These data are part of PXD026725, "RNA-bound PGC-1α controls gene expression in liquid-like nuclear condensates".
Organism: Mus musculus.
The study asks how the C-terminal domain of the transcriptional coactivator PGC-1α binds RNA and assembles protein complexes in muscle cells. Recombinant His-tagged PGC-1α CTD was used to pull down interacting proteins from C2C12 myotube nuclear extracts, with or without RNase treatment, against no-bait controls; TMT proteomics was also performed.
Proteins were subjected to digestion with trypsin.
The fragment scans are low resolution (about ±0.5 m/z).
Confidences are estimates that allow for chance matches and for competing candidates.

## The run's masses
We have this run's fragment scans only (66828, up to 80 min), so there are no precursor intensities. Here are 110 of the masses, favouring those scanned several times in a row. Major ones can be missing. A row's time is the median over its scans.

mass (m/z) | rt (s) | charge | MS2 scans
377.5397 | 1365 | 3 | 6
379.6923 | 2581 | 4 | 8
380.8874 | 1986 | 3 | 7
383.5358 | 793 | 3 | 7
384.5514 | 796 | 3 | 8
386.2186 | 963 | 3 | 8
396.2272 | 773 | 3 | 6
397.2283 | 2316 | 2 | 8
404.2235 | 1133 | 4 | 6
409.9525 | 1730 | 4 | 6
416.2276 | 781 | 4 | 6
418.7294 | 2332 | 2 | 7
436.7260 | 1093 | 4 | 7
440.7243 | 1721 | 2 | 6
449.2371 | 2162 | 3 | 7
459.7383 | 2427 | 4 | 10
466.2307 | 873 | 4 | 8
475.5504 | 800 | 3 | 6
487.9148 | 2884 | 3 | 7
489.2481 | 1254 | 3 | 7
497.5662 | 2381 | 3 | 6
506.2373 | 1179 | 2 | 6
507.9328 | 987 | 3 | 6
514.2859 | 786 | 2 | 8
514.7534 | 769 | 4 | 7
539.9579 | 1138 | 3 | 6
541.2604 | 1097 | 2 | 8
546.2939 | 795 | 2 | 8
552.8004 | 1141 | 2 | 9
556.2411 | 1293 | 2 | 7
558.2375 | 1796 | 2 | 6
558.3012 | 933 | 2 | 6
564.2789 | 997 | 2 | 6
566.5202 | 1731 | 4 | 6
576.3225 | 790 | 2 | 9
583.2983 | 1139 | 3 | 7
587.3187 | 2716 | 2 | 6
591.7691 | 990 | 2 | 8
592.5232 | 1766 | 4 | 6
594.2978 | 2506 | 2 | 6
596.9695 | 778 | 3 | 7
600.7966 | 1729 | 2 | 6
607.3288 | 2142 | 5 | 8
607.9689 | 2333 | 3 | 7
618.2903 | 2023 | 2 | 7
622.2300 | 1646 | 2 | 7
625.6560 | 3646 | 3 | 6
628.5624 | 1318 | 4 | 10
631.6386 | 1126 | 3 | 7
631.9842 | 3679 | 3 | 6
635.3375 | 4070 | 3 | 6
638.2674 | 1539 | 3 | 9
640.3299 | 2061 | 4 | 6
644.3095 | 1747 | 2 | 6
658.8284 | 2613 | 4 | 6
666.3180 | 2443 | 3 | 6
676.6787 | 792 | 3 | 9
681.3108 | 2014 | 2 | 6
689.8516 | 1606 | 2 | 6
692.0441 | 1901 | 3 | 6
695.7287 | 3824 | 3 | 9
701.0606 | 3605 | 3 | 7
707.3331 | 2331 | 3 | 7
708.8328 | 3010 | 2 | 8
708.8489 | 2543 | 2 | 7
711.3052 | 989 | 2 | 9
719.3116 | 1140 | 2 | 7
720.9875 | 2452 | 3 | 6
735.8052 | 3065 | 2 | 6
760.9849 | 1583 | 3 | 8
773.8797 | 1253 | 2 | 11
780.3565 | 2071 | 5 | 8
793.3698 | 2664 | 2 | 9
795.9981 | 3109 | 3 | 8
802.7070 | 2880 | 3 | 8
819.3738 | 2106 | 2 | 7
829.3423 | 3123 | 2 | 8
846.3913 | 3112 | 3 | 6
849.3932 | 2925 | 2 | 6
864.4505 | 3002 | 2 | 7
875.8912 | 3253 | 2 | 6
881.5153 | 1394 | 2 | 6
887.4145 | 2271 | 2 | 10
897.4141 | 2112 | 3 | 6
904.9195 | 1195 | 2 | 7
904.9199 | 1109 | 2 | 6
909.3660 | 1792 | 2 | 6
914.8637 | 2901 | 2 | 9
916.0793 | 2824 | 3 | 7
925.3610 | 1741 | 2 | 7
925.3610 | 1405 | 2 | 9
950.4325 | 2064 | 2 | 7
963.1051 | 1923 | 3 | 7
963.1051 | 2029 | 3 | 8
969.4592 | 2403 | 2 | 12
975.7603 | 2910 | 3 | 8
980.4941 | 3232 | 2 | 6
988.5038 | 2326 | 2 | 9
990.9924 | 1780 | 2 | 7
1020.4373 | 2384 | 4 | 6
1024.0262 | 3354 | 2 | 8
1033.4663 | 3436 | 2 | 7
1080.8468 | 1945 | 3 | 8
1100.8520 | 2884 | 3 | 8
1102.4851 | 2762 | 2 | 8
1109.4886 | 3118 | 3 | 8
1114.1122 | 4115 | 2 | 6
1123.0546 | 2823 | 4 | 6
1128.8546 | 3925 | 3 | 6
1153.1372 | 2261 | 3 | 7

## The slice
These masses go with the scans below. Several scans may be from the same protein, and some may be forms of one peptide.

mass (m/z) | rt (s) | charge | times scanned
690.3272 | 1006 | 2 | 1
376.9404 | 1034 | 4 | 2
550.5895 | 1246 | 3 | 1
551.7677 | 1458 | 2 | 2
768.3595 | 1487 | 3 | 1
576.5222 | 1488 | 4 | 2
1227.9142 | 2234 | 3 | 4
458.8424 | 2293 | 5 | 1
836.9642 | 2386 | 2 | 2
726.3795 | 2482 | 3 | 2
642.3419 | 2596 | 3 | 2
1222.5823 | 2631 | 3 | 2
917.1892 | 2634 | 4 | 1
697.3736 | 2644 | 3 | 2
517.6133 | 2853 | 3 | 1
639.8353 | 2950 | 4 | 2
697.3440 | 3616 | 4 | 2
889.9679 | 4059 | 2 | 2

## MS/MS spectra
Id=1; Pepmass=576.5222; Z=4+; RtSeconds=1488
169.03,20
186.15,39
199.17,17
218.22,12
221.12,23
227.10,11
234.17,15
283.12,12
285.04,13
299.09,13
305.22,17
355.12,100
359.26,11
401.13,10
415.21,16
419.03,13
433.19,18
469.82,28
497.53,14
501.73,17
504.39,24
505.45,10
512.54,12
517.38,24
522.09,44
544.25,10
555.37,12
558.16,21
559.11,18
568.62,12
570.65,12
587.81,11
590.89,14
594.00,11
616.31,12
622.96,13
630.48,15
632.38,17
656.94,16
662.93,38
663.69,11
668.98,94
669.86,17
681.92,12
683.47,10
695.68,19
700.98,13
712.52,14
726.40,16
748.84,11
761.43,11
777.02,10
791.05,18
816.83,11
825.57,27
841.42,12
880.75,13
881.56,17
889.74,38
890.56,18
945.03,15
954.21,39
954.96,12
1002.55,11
ID: ANNPEQNRLSEC(cam)EEQAKASK
Reliability: 99%
Protein: Staphylococcal nuclease domain-containing protein 1 (Snd1, Q78PY7)
Fragment matches:
234.17 y2
305.22 y3
433.19 y4
504.39 y5
632.38 y6
761.43 y7
825.57 y14^2+
889.74 y15^2+
954.21 y16^2+
1002.55 y17^2+
668.98 y17^3+
186.15 b2
283.12 b3-NH3
505.45 y5 M+1

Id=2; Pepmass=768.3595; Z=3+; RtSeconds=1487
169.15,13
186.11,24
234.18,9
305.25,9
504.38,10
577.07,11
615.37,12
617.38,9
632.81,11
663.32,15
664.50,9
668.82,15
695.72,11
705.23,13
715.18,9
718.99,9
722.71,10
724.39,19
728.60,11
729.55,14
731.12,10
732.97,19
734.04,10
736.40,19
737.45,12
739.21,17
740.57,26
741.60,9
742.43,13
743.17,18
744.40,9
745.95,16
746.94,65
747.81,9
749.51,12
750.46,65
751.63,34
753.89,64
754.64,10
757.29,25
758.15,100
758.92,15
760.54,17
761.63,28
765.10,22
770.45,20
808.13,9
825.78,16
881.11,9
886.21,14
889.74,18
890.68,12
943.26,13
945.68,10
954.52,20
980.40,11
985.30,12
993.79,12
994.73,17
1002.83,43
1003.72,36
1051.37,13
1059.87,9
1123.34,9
The same neutral mass as scan 1, at another charge and at about the same time. Shared peaks include scan 1's b2, y2, y3, y5, y14^2+, y15^2+ and y17^2+.
ID: ANNPEQNRLSEC(cam)EEQAKASK
Reliability: 99%
Protein: Staphylococcal nuclease domain-containing protein 1 (Snd1, Q78PY7)
Fragment matches:
234.18 y2
305.25 y3
504.38 y5
825.78 y14^2+
889.74 y15^2+
1002.83 y17^2+
1059.87 y18^2+
186.11 b2
615.37 y6-NH3
750.46 b7-H2O
751.63 b7-H2O M+1

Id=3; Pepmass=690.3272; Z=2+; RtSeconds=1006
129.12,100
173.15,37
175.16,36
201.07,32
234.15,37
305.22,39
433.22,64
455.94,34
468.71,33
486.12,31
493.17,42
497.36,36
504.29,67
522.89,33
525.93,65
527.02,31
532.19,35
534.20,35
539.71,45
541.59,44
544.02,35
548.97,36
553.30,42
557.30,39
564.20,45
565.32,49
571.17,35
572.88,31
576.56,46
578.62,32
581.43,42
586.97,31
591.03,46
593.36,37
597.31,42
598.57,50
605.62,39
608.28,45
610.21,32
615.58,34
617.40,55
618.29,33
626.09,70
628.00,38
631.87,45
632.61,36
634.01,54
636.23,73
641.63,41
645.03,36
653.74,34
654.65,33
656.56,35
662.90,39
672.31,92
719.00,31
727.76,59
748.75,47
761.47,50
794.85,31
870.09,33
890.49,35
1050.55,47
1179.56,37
Against scan 2, the neutral mass is about 923.42 Da lighter. Shared peaks include scan 2's y2, y3 and y5.
ID: LSEC(cam)EEQAKASK
Reliability: 99%
Protein: Staphylococcal nuclease domain-containing protein 1 (Snd1, Q78PY7)
Fragment matches:
234.15 y2
305.22 y3
433.22 y4
504.29 y5
632.61 y6
761.47 y7
890.49 y8
1050.55 y9
525.93 y9^2+
1179.56 y10
634.01 y11^2+
201.07 b2
129.12 y1-H2O
173.15 a2

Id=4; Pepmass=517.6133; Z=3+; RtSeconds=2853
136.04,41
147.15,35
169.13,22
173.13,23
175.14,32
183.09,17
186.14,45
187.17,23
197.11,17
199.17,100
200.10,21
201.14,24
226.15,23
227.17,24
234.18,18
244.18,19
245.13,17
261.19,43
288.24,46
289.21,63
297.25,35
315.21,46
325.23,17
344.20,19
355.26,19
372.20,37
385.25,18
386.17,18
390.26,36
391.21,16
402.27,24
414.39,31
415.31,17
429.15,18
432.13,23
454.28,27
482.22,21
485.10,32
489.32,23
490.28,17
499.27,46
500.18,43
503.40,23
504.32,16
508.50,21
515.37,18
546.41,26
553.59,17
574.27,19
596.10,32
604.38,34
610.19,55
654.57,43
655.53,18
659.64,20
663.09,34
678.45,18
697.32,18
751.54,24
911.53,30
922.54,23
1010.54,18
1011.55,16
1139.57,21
ID: LIGKEVC(cam)FTIENK
Reliability: 99%
Protein: Staphylococcal nuclease domain-containing protein 1 (Snd1, Q78PY7)
Fragment matches:
147.15 y1
261.19 y2
390.26 y3
503.40 y4
604.38 y5
751.54 y6
911.53 y7
1010.54 y8
1139.57 y9
663.09 y11^2+
227.17 b2
244.18 y2-NH3
199.17 a2

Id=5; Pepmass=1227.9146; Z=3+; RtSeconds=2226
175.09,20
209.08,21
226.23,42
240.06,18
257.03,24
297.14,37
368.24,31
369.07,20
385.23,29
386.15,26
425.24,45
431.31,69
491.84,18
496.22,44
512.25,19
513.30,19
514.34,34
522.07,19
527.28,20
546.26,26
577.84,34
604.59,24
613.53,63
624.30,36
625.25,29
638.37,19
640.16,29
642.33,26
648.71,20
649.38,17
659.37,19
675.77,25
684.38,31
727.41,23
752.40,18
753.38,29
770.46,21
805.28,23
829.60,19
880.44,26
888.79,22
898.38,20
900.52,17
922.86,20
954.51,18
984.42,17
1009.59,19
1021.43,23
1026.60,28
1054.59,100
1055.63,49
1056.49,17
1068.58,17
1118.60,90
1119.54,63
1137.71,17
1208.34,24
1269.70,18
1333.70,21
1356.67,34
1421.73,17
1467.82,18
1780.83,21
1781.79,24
ID: QEQQQQQQQAAAVAAASAPQAQSSQPQSM(ox)LDQQR
Reliability: 90%
Protein: Bromodomain-containing protein 4 (Brd4, Q9ESU6)
Fragment matches:
175.09 y1
431.31 y3
546.26 y4
659.37 y5
1021.43 y8
1118.60 y9
1333.70 y11
514.34 b4
642.33 b5
770.46 b6
898.38 b7
1026.60 b8
577.84 b9^2+
613.53 b10^2+
684.38 b12^2+
368.24 b3-H2O
496.22 b4-H2O
624.30 b5-H2O
752.40 b6-H2O
753.38 b6-NH3
880.44 b7-H2O
1009.59 b8-NH3
1119.54 y9 M+1

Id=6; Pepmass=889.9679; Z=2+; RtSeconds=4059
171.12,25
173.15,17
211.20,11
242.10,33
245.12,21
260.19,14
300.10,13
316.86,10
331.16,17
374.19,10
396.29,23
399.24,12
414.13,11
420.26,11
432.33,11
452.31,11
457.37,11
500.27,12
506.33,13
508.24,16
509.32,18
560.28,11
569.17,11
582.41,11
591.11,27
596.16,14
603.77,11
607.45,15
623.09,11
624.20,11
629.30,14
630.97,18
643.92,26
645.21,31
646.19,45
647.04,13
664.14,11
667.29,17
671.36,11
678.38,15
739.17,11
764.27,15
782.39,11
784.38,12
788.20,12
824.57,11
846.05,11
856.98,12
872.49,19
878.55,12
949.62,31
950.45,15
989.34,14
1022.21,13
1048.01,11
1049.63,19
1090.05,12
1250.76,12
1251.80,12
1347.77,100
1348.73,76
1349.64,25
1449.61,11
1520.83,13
ID: STAATPSDVASLATAIFR
Reliability: 99%
Protein: Agrin (Agrn, A2ASQ1)
Fragment matches:
506.33 y4
607.45 y5
678.38 y6
878.55 y8
949.62 y9
582.41 y11^2+
1250.76 y12
1347.77 y13
260.19 b3
331.16 b4
432.33 b5
171.12 b2-H2O
242.10 b3-H2O
950.45 y9 M+1
1348.73 y13 M+1

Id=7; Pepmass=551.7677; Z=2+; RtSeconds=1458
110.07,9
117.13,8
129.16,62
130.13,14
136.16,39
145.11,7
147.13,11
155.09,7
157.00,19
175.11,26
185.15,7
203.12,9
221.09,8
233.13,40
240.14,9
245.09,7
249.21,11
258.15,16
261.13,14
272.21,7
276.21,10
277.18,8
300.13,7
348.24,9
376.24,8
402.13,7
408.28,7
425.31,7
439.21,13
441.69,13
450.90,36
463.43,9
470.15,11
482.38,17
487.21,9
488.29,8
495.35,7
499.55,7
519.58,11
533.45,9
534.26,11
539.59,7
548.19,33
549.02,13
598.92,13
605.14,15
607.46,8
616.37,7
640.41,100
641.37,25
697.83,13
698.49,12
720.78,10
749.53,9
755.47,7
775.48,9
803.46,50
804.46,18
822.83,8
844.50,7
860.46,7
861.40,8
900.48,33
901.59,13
ID: SDPYSAGHLR
Reliability: 99%
Protein: Bromodomain-containing protein 4 (Brd4, Q9ESU6)
Fragment matches:
425.31 y3
482.38 y4
640.41 y6
803.46 y7
900.48 y8
450.90 y8^2+
203.12 b2
300.13 b3
408.28 y3-NH3
185.15 b2-H2O
272.21 a3
175.11 y1 or a2
110.07 imm. H
136.16 imm. Y
641.37 y6 M+1
804.46 y7 M+1
901.59 y8 M+1

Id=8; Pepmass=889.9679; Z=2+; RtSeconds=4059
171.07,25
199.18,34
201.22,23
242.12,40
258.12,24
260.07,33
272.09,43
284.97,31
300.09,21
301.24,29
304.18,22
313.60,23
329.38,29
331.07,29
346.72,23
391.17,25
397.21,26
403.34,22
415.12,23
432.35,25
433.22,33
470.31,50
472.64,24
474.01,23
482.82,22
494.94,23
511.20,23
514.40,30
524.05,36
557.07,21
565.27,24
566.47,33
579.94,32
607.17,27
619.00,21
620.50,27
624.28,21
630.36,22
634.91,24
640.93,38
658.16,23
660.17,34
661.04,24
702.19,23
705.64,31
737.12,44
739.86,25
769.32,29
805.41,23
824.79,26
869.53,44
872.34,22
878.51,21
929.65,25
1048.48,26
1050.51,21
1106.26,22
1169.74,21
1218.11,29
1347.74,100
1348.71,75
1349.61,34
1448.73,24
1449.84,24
Same precursor as scan 6 and at about the same time. The peaks in common include that scan's b3, b4, b5, y5, y8 and y13.
ID: STAATPSDVASLATAIFR
Reliability: 90%
Protein: Agrin (Agrn, A2ASQ1)
Fragment matches:
607.17 y5
878.51 y8
1048.48 y10
1347.74 y13
1448.73 y14
260.07 b3
331.07 b4
432.35 b5
304.18 y2-H2O
171.07 b2-H2O
242.12 b3-H2O
511.20 b6-H2O
1348.71 y13 M+1
1449.84 y14 M+1

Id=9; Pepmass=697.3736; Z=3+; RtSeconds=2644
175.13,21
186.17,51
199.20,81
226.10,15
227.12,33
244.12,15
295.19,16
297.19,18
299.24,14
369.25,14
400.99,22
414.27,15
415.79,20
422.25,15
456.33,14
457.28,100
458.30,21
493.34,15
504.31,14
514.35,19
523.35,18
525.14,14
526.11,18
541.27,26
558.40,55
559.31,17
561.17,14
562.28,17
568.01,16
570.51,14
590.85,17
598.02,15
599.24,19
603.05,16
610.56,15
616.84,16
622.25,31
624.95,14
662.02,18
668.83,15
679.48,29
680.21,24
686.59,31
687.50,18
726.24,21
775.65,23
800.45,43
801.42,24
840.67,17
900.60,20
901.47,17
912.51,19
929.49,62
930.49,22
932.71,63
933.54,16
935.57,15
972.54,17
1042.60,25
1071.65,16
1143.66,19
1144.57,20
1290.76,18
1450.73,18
Compared with scan 4, the neutral mass is about 539.28 Da heavier. Recurring here: scan 4's b2. Moved by the same mass: scan 4's y1 to 686.59 (y6 here), y3 to 929.49 (y8 here), y4 to 1042.60 (y9 here), y5 to 1143.66 (y10 here), y7 to 1450.73 (y12 here).
ID: LIGKEVC(cam)FTIENKTPQGR
Reliability: 99%
Protein: Staphylococcal nuclease domain-containing protein 1 (Snd1, Q78PY7)
Fragment matches:
175.13 y1
457.28 y4
558.40 y5
686.59 y6
929.49 y8
1042.60 y9
1143.66 y10
1450.73 y12
726.24 y12^2+
775.65 y13^2+
603.05 y15^3+
932.71 y16^2+
622.25 y16^3+
227.12 b2
525.14 b9^2+
912.51 y8-NH3
523.35 b5-H2O
199.20 a2
400.99 b7^2+ or y7^2+
541.27 b5 or y5-NH3
800.45 y7 or b7
1290.76 y11 or b11
458.30 y4 M+1
559.31 y5 M+1
687.50 y6 M+1

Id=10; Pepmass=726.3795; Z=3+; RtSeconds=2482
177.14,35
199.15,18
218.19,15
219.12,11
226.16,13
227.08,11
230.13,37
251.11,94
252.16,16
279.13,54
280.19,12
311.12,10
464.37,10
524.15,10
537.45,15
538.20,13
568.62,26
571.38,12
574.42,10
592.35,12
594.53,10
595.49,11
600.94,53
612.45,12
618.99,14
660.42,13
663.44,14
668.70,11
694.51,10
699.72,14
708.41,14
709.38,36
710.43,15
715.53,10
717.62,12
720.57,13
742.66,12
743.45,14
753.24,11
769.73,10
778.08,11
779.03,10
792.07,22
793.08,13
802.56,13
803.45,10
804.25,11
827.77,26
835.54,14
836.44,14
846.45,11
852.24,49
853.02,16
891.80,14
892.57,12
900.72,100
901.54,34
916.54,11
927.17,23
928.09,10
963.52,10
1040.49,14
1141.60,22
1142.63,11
ID: DYVPPTANLDQKDKQFVAK
Reliability: 99%
Protein: Staphylococcal nuclease domain-containing protein 1 (Snd1, Q78PY7)
Fragment matches:
218.19 y2
464.37 y4
592.35 y5
835.54 y7
963.52 y8
660.42 y11^2+
717.62 y12^2+
753.24 y13^2+
852.24 y15^2+
568.62 y15^3+
900.72 y16^2+
600.94 y16^3+
279.13 b2
574.42 y5-H2O
251.11 a2

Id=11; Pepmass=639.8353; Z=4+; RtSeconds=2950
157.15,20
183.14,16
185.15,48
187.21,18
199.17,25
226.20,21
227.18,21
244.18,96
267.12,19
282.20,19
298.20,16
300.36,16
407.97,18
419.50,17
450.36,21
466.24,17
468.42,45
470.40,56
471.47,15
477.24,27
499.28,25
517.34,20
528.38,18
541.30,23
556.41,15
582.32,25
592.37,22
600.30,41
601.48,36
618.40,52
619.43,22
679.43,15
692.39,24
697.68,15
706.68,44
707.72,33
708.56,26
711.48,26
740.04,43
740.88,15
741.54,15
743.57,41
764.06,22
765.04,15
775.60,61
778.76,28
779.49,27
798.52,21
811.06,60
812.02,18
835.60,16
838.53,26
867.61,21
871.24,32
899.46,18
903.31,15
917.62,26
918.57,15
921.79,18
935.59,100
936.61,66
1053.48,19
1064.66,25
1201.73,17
ID: KADTTTPTTIDPIHEPPSLAPEPK
Reliability: 99%
Protein: Bromodomain-containing protein 4 (Brd4, Q9ESU6)
Fragment matches:
244.18 y2
187.21 y3^2+
470.40 y4
541.30 y5
741.54 y7
838.53 y8
935.59 y9
468.42 y9^2+
1064.66 y10
1201.73 y11
706.68 y13^2+
764.06 y14^2+
871.24 y16^2+
921.79 y17^2+
517.34 b5
618.40 b6
226.20 y2-H2O
227.18 y2-NH3
183.14 b2-NH3
298.20 b3-NH3
499.28 b5-H2O
798.52 b8-H2O
899.46 b9-H2O or b17-H2O^2+
917.62 b9 or y9-H2O
471.47 y4 M+1
619.43 b6 M+1
936.61 y9 M+1

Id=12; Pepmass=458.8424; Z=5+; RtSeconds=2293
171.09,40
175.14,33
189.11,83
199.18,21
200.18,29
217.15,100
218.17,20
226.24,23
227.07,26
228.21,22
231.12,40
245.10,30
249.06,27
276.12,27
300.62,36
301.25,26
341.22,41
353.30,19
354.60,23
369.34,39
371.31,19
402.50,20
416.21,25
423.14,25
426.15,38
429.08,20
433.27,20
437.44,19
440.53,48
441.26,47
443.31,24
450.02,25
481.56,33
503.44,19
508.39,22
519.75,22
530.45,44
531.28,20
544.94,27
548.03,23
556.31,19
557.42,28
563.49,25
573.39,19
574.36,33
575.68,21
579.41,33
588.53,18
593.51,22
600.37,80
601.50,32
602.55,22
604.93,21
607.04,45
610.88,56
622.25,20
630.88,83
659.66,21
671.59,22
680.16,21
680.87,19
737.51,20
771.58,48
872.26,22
ID: SEPFSTSLRPEPPKHPENIK
Reliability: 99%
Protein: Bromodomain-containing protein 4 (Brd4, Q9ESU6)
Fragment matches:
600.37 y5
737.51 y6
530.45 y9^2+
481.56 y12^3+
872.26 y15^2+
610.88 y16^3+
217.15 b2
189.11 a2
433.27 y7^2+ or a4
503.44 y4 or b9^2+
601.50 y5 M+1

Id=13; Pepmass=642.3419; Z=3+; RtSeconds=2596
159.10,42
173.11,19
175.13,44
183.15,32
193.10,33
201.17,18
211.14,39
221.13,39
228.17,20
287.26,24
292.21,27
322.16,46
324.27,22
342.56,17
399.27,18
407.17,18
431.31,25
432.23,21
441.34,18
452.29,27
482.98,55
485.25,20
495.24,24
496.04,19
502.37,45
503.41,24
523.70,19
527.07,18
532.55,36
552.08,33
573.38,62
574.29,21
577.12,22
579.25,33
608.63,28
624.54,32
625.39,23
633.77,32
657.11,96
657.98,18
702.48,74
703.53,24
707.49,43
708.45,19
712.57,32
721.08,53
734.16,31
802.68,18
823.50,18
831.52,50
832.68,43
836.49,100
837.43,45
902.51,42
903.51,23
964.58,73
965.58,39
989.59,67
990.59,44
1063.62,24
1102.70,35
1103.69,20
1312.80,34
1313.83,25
ID: SAYYKPLLSAEEAAKQR
Reliability: 99%
Protein: Staphylococcal nuclease domain-containing protein 1 (Snd1, Q78PY7)
Fragment matches:
175.13 y1
431.31 y3
502.37 y4
573.38 y5
287.26 y5^2+
702.48 y6
831.52 y7
902.51 y8
989.59 y9
495.24 y9^2+
1102.70 y10
552.08 y10^2+
608.63 y11^2+
1312.80 y12
657.11 y12^2+
721.08 y13^2+
802.68 y14^2+
159.10 b2
322.16 b3
485.25 b4
823.50 b7
712.57 b13^2+
574.29 y5 M+1
703.53 y6 M+1
903.51 y8 M+1
990.59 y9 M+1
1103.69 y10 M+1
1313.83 y12 M+1

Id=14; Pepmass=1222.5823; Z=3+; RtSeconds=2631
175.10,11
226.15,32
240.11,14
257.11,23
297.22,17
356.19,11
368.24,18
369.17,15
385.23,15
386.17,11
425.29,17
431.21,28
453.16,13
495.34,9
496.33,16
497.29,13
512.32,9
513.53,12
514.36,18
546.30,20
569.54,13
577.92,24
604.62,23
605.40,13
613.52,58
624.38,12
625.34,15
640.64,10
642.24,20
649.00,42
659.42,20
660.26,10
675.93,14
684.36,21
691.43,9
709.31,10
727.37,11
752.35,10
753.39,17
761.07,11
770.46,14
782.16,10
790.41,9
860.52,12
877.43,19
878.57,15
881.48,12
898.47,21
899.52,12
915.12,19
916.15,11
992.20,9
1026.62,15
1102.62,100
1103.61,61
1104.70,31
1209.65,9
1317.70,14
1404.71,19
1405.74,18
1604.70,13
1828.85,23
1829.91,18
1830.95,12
Relative to scan 5, this peptide measures about 16.00 Da lighter. The peaks in common include that scan's b8, b9^2+, b10^2+, b12^2+, y1, y3, y4 and y5. Shifted by that mass: scan 5's y9 to 1102.62, y11 to 1317.70.
ID: QEQQQQQQQAAAVAAASAPQAQSSQPQSMLDQQR
Reliability: 90%
Protein: Bromodomain-containing protein 4 (Brd4, Q9ESU6)
Fragment matches:
175.10 y1
431.21 y3
546.30 y4
659.42 y5
790.41 y6
877.43 y7
1102.62 y9
1317.70 y11
1404.71 y12
1828.85 y16
915.12 y16^2+
514.36 b4
642.24 b5
770.46 b6
898.47 b7
1026.62 b8
577.92 b9^2+
613.52 b10^2+
649.00 b11^2+
684.36 b12^2+
860.52 y7-NH3
240.11 b2-H2O
368.24 b3-H2O
496.33 b4-H2O
624.38 b5-H2O
625.34 b5-NH3
752.35 b6-H2O
753.39 b6-NH3
881.48 b7-NH3
1209.65 b24-H2O^2+
660.26 y5 M+1
899.52 b7 M+1
1103.61 y9 M+1
1405.74 y12 M+1
1829.91 y16 M+1

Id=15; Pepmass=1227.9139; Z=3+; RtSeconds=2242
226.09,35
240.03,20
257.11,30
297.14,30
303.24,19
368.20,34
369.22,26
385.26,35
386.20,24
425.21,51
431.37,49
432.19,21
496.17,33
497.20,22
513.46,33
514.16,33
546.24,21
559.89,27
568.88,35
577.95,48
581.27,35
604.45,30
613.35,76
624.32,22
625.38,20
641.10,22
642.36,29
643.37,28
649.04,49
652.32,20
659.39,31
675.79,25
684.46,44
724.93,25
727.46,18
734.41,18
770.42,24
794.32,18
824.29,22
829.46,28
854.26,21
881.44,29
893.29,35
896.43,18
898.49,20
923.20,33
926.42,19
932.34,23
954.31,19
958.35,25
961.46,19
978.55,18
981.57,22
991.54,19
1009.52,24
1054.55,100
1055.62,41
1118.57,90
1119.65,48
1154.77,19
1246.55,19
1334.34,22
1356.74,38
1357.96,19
Same precursor as scan 5 and at about the same time. Recurring here: that scan's b4, b5, b6, b7, y3, y4, y5 and y9.
ID: QEQQQQQQQAAAVAAASAPQAQSSQPQSM(ox)LDQQR
Reliability: 90%
Protein: Bromodomain-containing protein 4 (Brd4, Q9ESU6)
Fragment matches:
303.24 y2
431.37 y3
546.24 y4
659.39 y5
893.29 y7
1118.57 y9
559.89 y9^2+
1246.55 y10
923.20 y16^2+
958.35 y17^2+
514.16 b4
642.36 b5
770.42 b6
898.49 b7
240.03 b2-H2O
368.20 b3-H2O
496.17 b4-H2O
881.44 b7-NH3
1009.52 b8-NH3
1119.65 y9 M+1

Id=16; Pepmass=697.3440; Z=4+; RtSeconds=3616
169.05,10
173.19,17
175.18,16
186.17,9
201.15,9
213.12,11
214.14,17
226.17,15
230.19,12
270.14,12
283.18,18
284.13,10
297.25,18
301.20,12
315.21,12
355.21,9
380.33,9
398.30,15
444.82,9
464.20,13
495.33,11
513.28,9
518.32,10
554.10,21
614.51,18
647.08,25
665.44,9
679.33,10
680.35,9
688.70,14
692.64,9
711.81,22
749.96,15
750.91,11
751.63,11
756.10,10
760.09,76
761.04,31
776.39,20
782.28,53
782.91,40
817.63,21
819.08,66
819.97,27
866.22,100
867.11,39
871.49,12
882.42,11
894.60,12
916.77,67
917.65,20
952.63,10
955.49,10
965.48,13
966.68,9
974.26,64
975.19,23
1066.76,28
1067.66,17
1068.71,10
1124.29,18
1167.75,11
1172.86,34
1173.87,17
ID: AAATQPDGKDTPDEPWAFPAREFLR
Reliability: 99%
Protein: Staphylococcal nuclease domain-containing protein 1 (Snd1, Q78PY7)
Fragment matches:
175.18 y1
444.82 y7^2+
518.32 y8^2+
554.10 y9^2+
647.08 y10^2+
760.09 y12^2+
817.63 y13^2+
866.22 y14^2+
916.77 y15^2+
974.26 y16^2+
1066.76 y18^2+
1124.29 y19^2+
749.96 y19^3+
1172.86 y20^2+
782.28 y20^3+
882.42 y23^3+
214.14 b3
315.21 b4
955.49 b10
270.14 y2-H2O
297.25 b4-H2O
1167.75 b22-H2O^2+
186.17 a3
871.49 y7-NH3 or b24^3+

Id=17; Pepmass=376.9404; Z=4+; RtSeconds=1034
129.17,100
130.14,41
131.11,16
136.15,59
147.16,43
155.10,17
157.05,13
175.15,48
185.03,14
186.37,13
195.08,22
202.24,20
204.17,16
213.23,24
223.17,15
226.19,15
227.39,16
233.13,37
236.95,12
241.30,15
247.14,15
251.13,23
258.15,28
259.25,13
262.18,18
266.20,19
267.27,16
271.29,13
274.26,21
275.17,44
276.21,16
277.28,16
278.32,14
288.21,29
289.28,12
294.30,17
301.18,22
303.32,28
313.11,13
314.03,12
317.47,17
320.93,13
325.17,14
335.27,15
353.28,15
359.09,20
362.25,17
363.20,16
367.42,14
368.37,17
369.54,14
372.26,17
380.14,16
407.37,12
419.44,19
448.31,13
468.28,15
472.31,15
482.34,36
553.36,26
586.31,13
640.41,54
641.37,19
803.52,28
Relative to scan 7, the neutral mass is about 402.21 Da heavier. The peaks in common include scan 7's y4, y6 and y7.
ID: HHKSDPYSAGHLR
Reliability: 99%
Protein: Bromodomain-containing protein 4 (Brd4, Q9ESU6)
Fragment matches:
175.15 y1
288.21 y2
482.34 y4
553.36 y5
640.41 y6
320.93 y6^2+
803.52 y7
275.17 b2
202.24 b3^2+
303.32 b5^2+
472.31 b4-H2O
247.14 a2
136.15 imm. Y
641.37 y6 M+1

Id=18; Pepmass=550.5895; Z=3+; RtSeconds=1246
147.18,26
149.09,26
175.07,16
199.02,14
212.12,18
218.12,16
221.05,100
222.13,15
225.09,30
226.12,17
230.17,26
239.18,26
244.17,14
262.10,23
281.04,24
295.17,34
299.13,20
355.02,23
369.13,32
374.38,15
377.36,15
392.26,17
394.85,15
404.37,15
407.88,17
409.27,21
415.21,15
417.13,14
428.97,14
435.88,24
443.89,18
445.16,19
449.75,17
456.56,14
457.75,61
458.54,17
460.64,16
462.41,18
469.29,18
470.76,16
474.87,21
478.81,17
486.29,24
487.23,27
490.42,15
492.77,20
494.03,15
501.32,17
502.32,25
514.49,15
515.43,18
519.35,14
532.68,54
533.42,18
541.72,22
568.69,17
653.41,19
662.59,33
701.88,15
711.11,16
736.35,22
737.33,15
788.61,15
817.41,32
ID: TKPPPTYESEEEDK
Reliability: 99%
Protein: Bromodomain-containing protein 4 (Brd4, Q9ESU6)
Fragment matches:
147.18 y1
262.10 y2
736.35 y6
369.13 y6^2+
662.59 y11^2+
711.11 y12^2+
230.17 b2
457.75 b8^2+
501.32 b9^2+
244.17 y2-H2O
212.12 b2-H2O

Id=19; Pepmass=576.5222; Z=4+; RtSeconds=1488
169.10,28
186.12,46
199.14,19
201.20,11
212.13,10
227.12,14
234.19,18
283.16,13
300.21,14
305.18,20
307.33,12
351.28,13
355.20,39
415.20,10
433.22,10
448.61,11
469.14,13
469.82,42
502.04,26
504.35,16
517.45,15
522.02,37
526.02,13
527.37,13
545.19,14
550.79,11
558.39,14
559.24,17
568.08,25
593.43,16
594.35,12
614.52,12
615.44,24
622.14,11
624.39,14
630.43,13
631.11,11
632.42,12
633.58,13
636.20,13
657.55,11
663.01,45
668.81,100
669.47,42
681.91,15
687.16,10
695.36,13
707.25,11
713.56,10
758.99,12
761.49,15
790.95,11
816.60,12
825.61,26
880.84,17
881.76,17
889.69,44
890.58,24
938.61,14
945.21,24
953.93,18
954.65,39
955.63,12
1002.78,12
The same precursor as scan 1 and at about the same time. Shared peaks include scan 1's y5, y6, y7, y14^2+, y15^2+, y16^2+, y17^2+ and y17^3+.
ID: ANNPEQNRLSEC(cam)EEQAKASK
Reliability: 99%
Protein: Staphylococcal nuclease domain-containing protein 1 (Snd1, Q78PY7)
Fragment matches:
234.19 y2
305.18 y3
433.22 y4
504.35 y5
632.42 y6
761.49 y7
825.61 y14^2+
889.69 y15^2+
953.93 y16^2+
1002.78 y17^2+
668.81 y17^3+
186.12 b2
300.21 b3
707.25 b12^2+
169.10 b2-NH3
283.16 b3-NH3

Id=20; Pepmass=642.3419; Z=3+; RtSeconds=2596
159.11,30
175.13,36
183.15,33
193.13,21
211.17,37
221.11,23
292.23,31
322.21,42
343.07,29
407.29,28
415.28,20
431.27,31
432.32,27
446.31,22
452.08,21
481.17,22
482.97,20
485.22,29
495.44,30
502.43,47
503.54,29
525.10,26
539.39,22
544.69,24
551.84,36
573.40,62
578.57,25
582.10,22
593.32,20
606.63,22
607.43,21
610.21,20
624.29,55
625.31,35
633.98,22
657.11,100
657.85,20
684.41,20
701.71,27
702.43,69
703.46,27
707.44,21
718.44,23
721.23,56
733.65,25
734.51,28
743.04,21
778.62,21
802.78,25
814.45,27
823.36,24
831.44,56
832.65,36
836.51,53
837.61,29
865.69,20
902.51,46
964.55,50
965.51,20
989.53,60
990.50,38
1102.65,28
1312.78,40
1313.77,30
Same precursor as scan 13 and at about the same time. The peaks in common include that scan's y9, y9^2+, y10, y10^2+, y12, y12^2+, y13^2+ and y14^2+.
ID: SAYYKPLLSAEEAAKQR
Reliability: 99%
Protein: Staphylococcal nuclease domain-containing protein 1 (Snd1, Q78PY7)
Fragment matches:
175.13 y1
431.27 y3
502.43 y4
573.40 y5
702.43 y6
831.44 y7
902.51 y8
452.08 y8^2+
989.53 y9
495.44 y9^2+
1102.65 y10
551.84 y10^2+
1312.78 y12
657.11 y12^2+
721.23 y13^2+
481.17 y13^3+
802.78 y14^2+
159.11 b2
322.21 b3
485.22 b4
823.36 b7
684.41 y6-H2O
814.45 y7-NH3
703.46 y6 M+1
990.50 y9 M+1
1313.77 y12 M+1

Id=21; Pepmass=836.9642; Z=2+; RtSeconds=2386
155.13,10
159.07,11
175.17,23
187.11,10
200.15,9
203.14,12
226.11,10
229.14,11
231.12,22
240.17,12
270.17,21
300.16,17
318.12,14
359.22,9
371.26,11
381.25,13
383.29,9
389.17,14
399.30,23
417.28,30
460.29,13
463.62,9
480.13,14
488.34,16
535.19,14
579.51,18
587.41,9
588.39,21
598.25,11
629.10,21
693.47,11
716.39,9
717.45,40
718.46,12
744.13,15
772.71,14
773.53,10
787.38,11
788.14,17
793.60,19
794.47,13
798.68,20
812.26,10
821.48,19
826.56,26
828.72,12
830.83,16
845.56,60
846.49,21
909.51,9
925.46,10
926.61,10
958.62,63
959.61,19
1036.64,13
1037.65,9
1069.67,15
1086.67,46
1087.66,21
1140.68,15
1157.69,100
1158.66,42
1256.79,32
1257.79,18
ID: not identified

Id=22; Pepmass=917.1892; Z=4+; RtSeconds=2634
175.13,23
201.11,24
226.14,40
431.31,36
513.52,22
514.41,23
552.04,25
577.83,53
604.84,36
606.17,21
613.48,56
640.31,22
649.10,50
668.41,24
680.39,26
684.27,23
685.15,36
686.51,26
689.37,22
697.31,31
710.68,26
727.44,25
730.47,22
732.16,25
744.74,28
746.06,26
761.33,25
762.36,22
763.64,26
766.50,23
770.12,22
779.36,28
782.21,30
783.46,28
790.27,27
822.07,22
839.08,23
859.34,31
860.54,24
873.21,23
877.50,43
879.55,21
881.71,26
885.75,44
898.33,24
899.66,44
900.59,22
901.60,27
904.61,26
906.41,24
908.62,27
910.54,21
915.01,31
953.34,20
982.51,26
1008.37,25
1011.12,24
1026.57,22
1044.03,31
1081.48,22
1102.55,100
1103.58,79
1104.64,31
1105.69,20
The same neutral mass as scan 14, in a different charge state and at about the same time. The peaks in common include that scan's b7, b8, y1, y3, y6, y7, y9 and y16^2+.
ID: QEQQQQQQQAAAVAAASAPQAQSSQPQSMLDQQR
Reliability: 90%
Protein: Bromodomain-containing protein 4 (Brd4, Q9ESU6)
Fragment matches:
175.13 y1
431.31 y3
790.27 y6
877.50 y7
1102.55 y9
552.04 y9^2+
915.01 y16^2+
514.41 b4
898.33 b7
1026.57 b8
910.54 b18-H2O^2+
1103.58 y9 M+1

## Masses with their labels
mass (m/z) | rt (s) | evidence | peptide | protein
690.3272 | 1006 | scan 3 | LSEC(cam)EEQAKASK | Snd1
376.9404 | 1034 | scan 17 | HHKSDPYSAGHLR | Brd4
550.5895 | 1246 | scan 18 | TKPPPTYESEEEDK | Brd4
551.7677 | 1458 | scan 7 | SDPYSAGHLR | Brd4
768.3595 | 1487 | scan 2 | ANNPEQNRLSEC(cam)EEQAKASK | Snd1
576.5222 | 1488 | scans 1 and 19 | ANNPEQNRLSEC(cam)EEQAKASK | Snd1
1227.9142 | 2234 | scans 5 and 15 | QEQQQQQQQAAAVAAASAPQAQSSQPQSM(ox)LDQQR | Brd4
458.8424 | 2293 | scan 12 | SEPFSTSLRPEPPKHPENIK | Brd4
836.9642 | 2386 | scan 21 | no label | -
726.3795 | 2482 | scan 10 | DYVPPTANLDQKDKQFVAK | Snd1
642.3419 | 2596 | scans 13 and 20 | SAYYKPLLSAEEAAKQR | Snd1
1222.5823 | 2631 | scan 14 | QEQQQQQQQAAAVAAASAPQAQSSQPQSMLDQQR | Brd4
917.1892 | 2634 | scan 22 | QEQQQQQQQAAAVAAASAPQAQSSQPQSMLDQQR | Brd4
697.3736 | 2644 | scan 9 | LIGKEVC(cam)FTIENKTPQGR | Snd1
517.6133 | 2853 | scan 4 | LIGKEVC(cam)FTIENK | Snd1
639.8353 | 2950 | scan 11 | KADTTTPTTIDPIHEPPSLAPEPK | Brd4
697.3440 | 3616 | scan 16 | AAATQPDGKDTPDEPWAFPAREFLR | Snd1
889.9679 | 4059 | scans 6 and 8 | STAATPSDVASLATAIFR | Agrn

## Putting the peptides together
- Scans 1, 2, 3, 4, 9, 10, 13, 16, 19 and 20: 7 peptides of Staphylococcal nuclease domain-containing protein 1 (Snd1, Q78PY7). These scans cover residues 63-87, 90-107, 141-160, 328-346 and 637-653 of its 910 residues.
- Scans 5, 7, 11, 12, 14, 15, 17, 18 and 22: 6 peptides of Bromodomain-containing protein 4 (Brd4, Q9ESU6). These scans cover residues 292-315, 594-607, 1051-1063, 1158-1177 and 1330-1363 of its 1400 residues.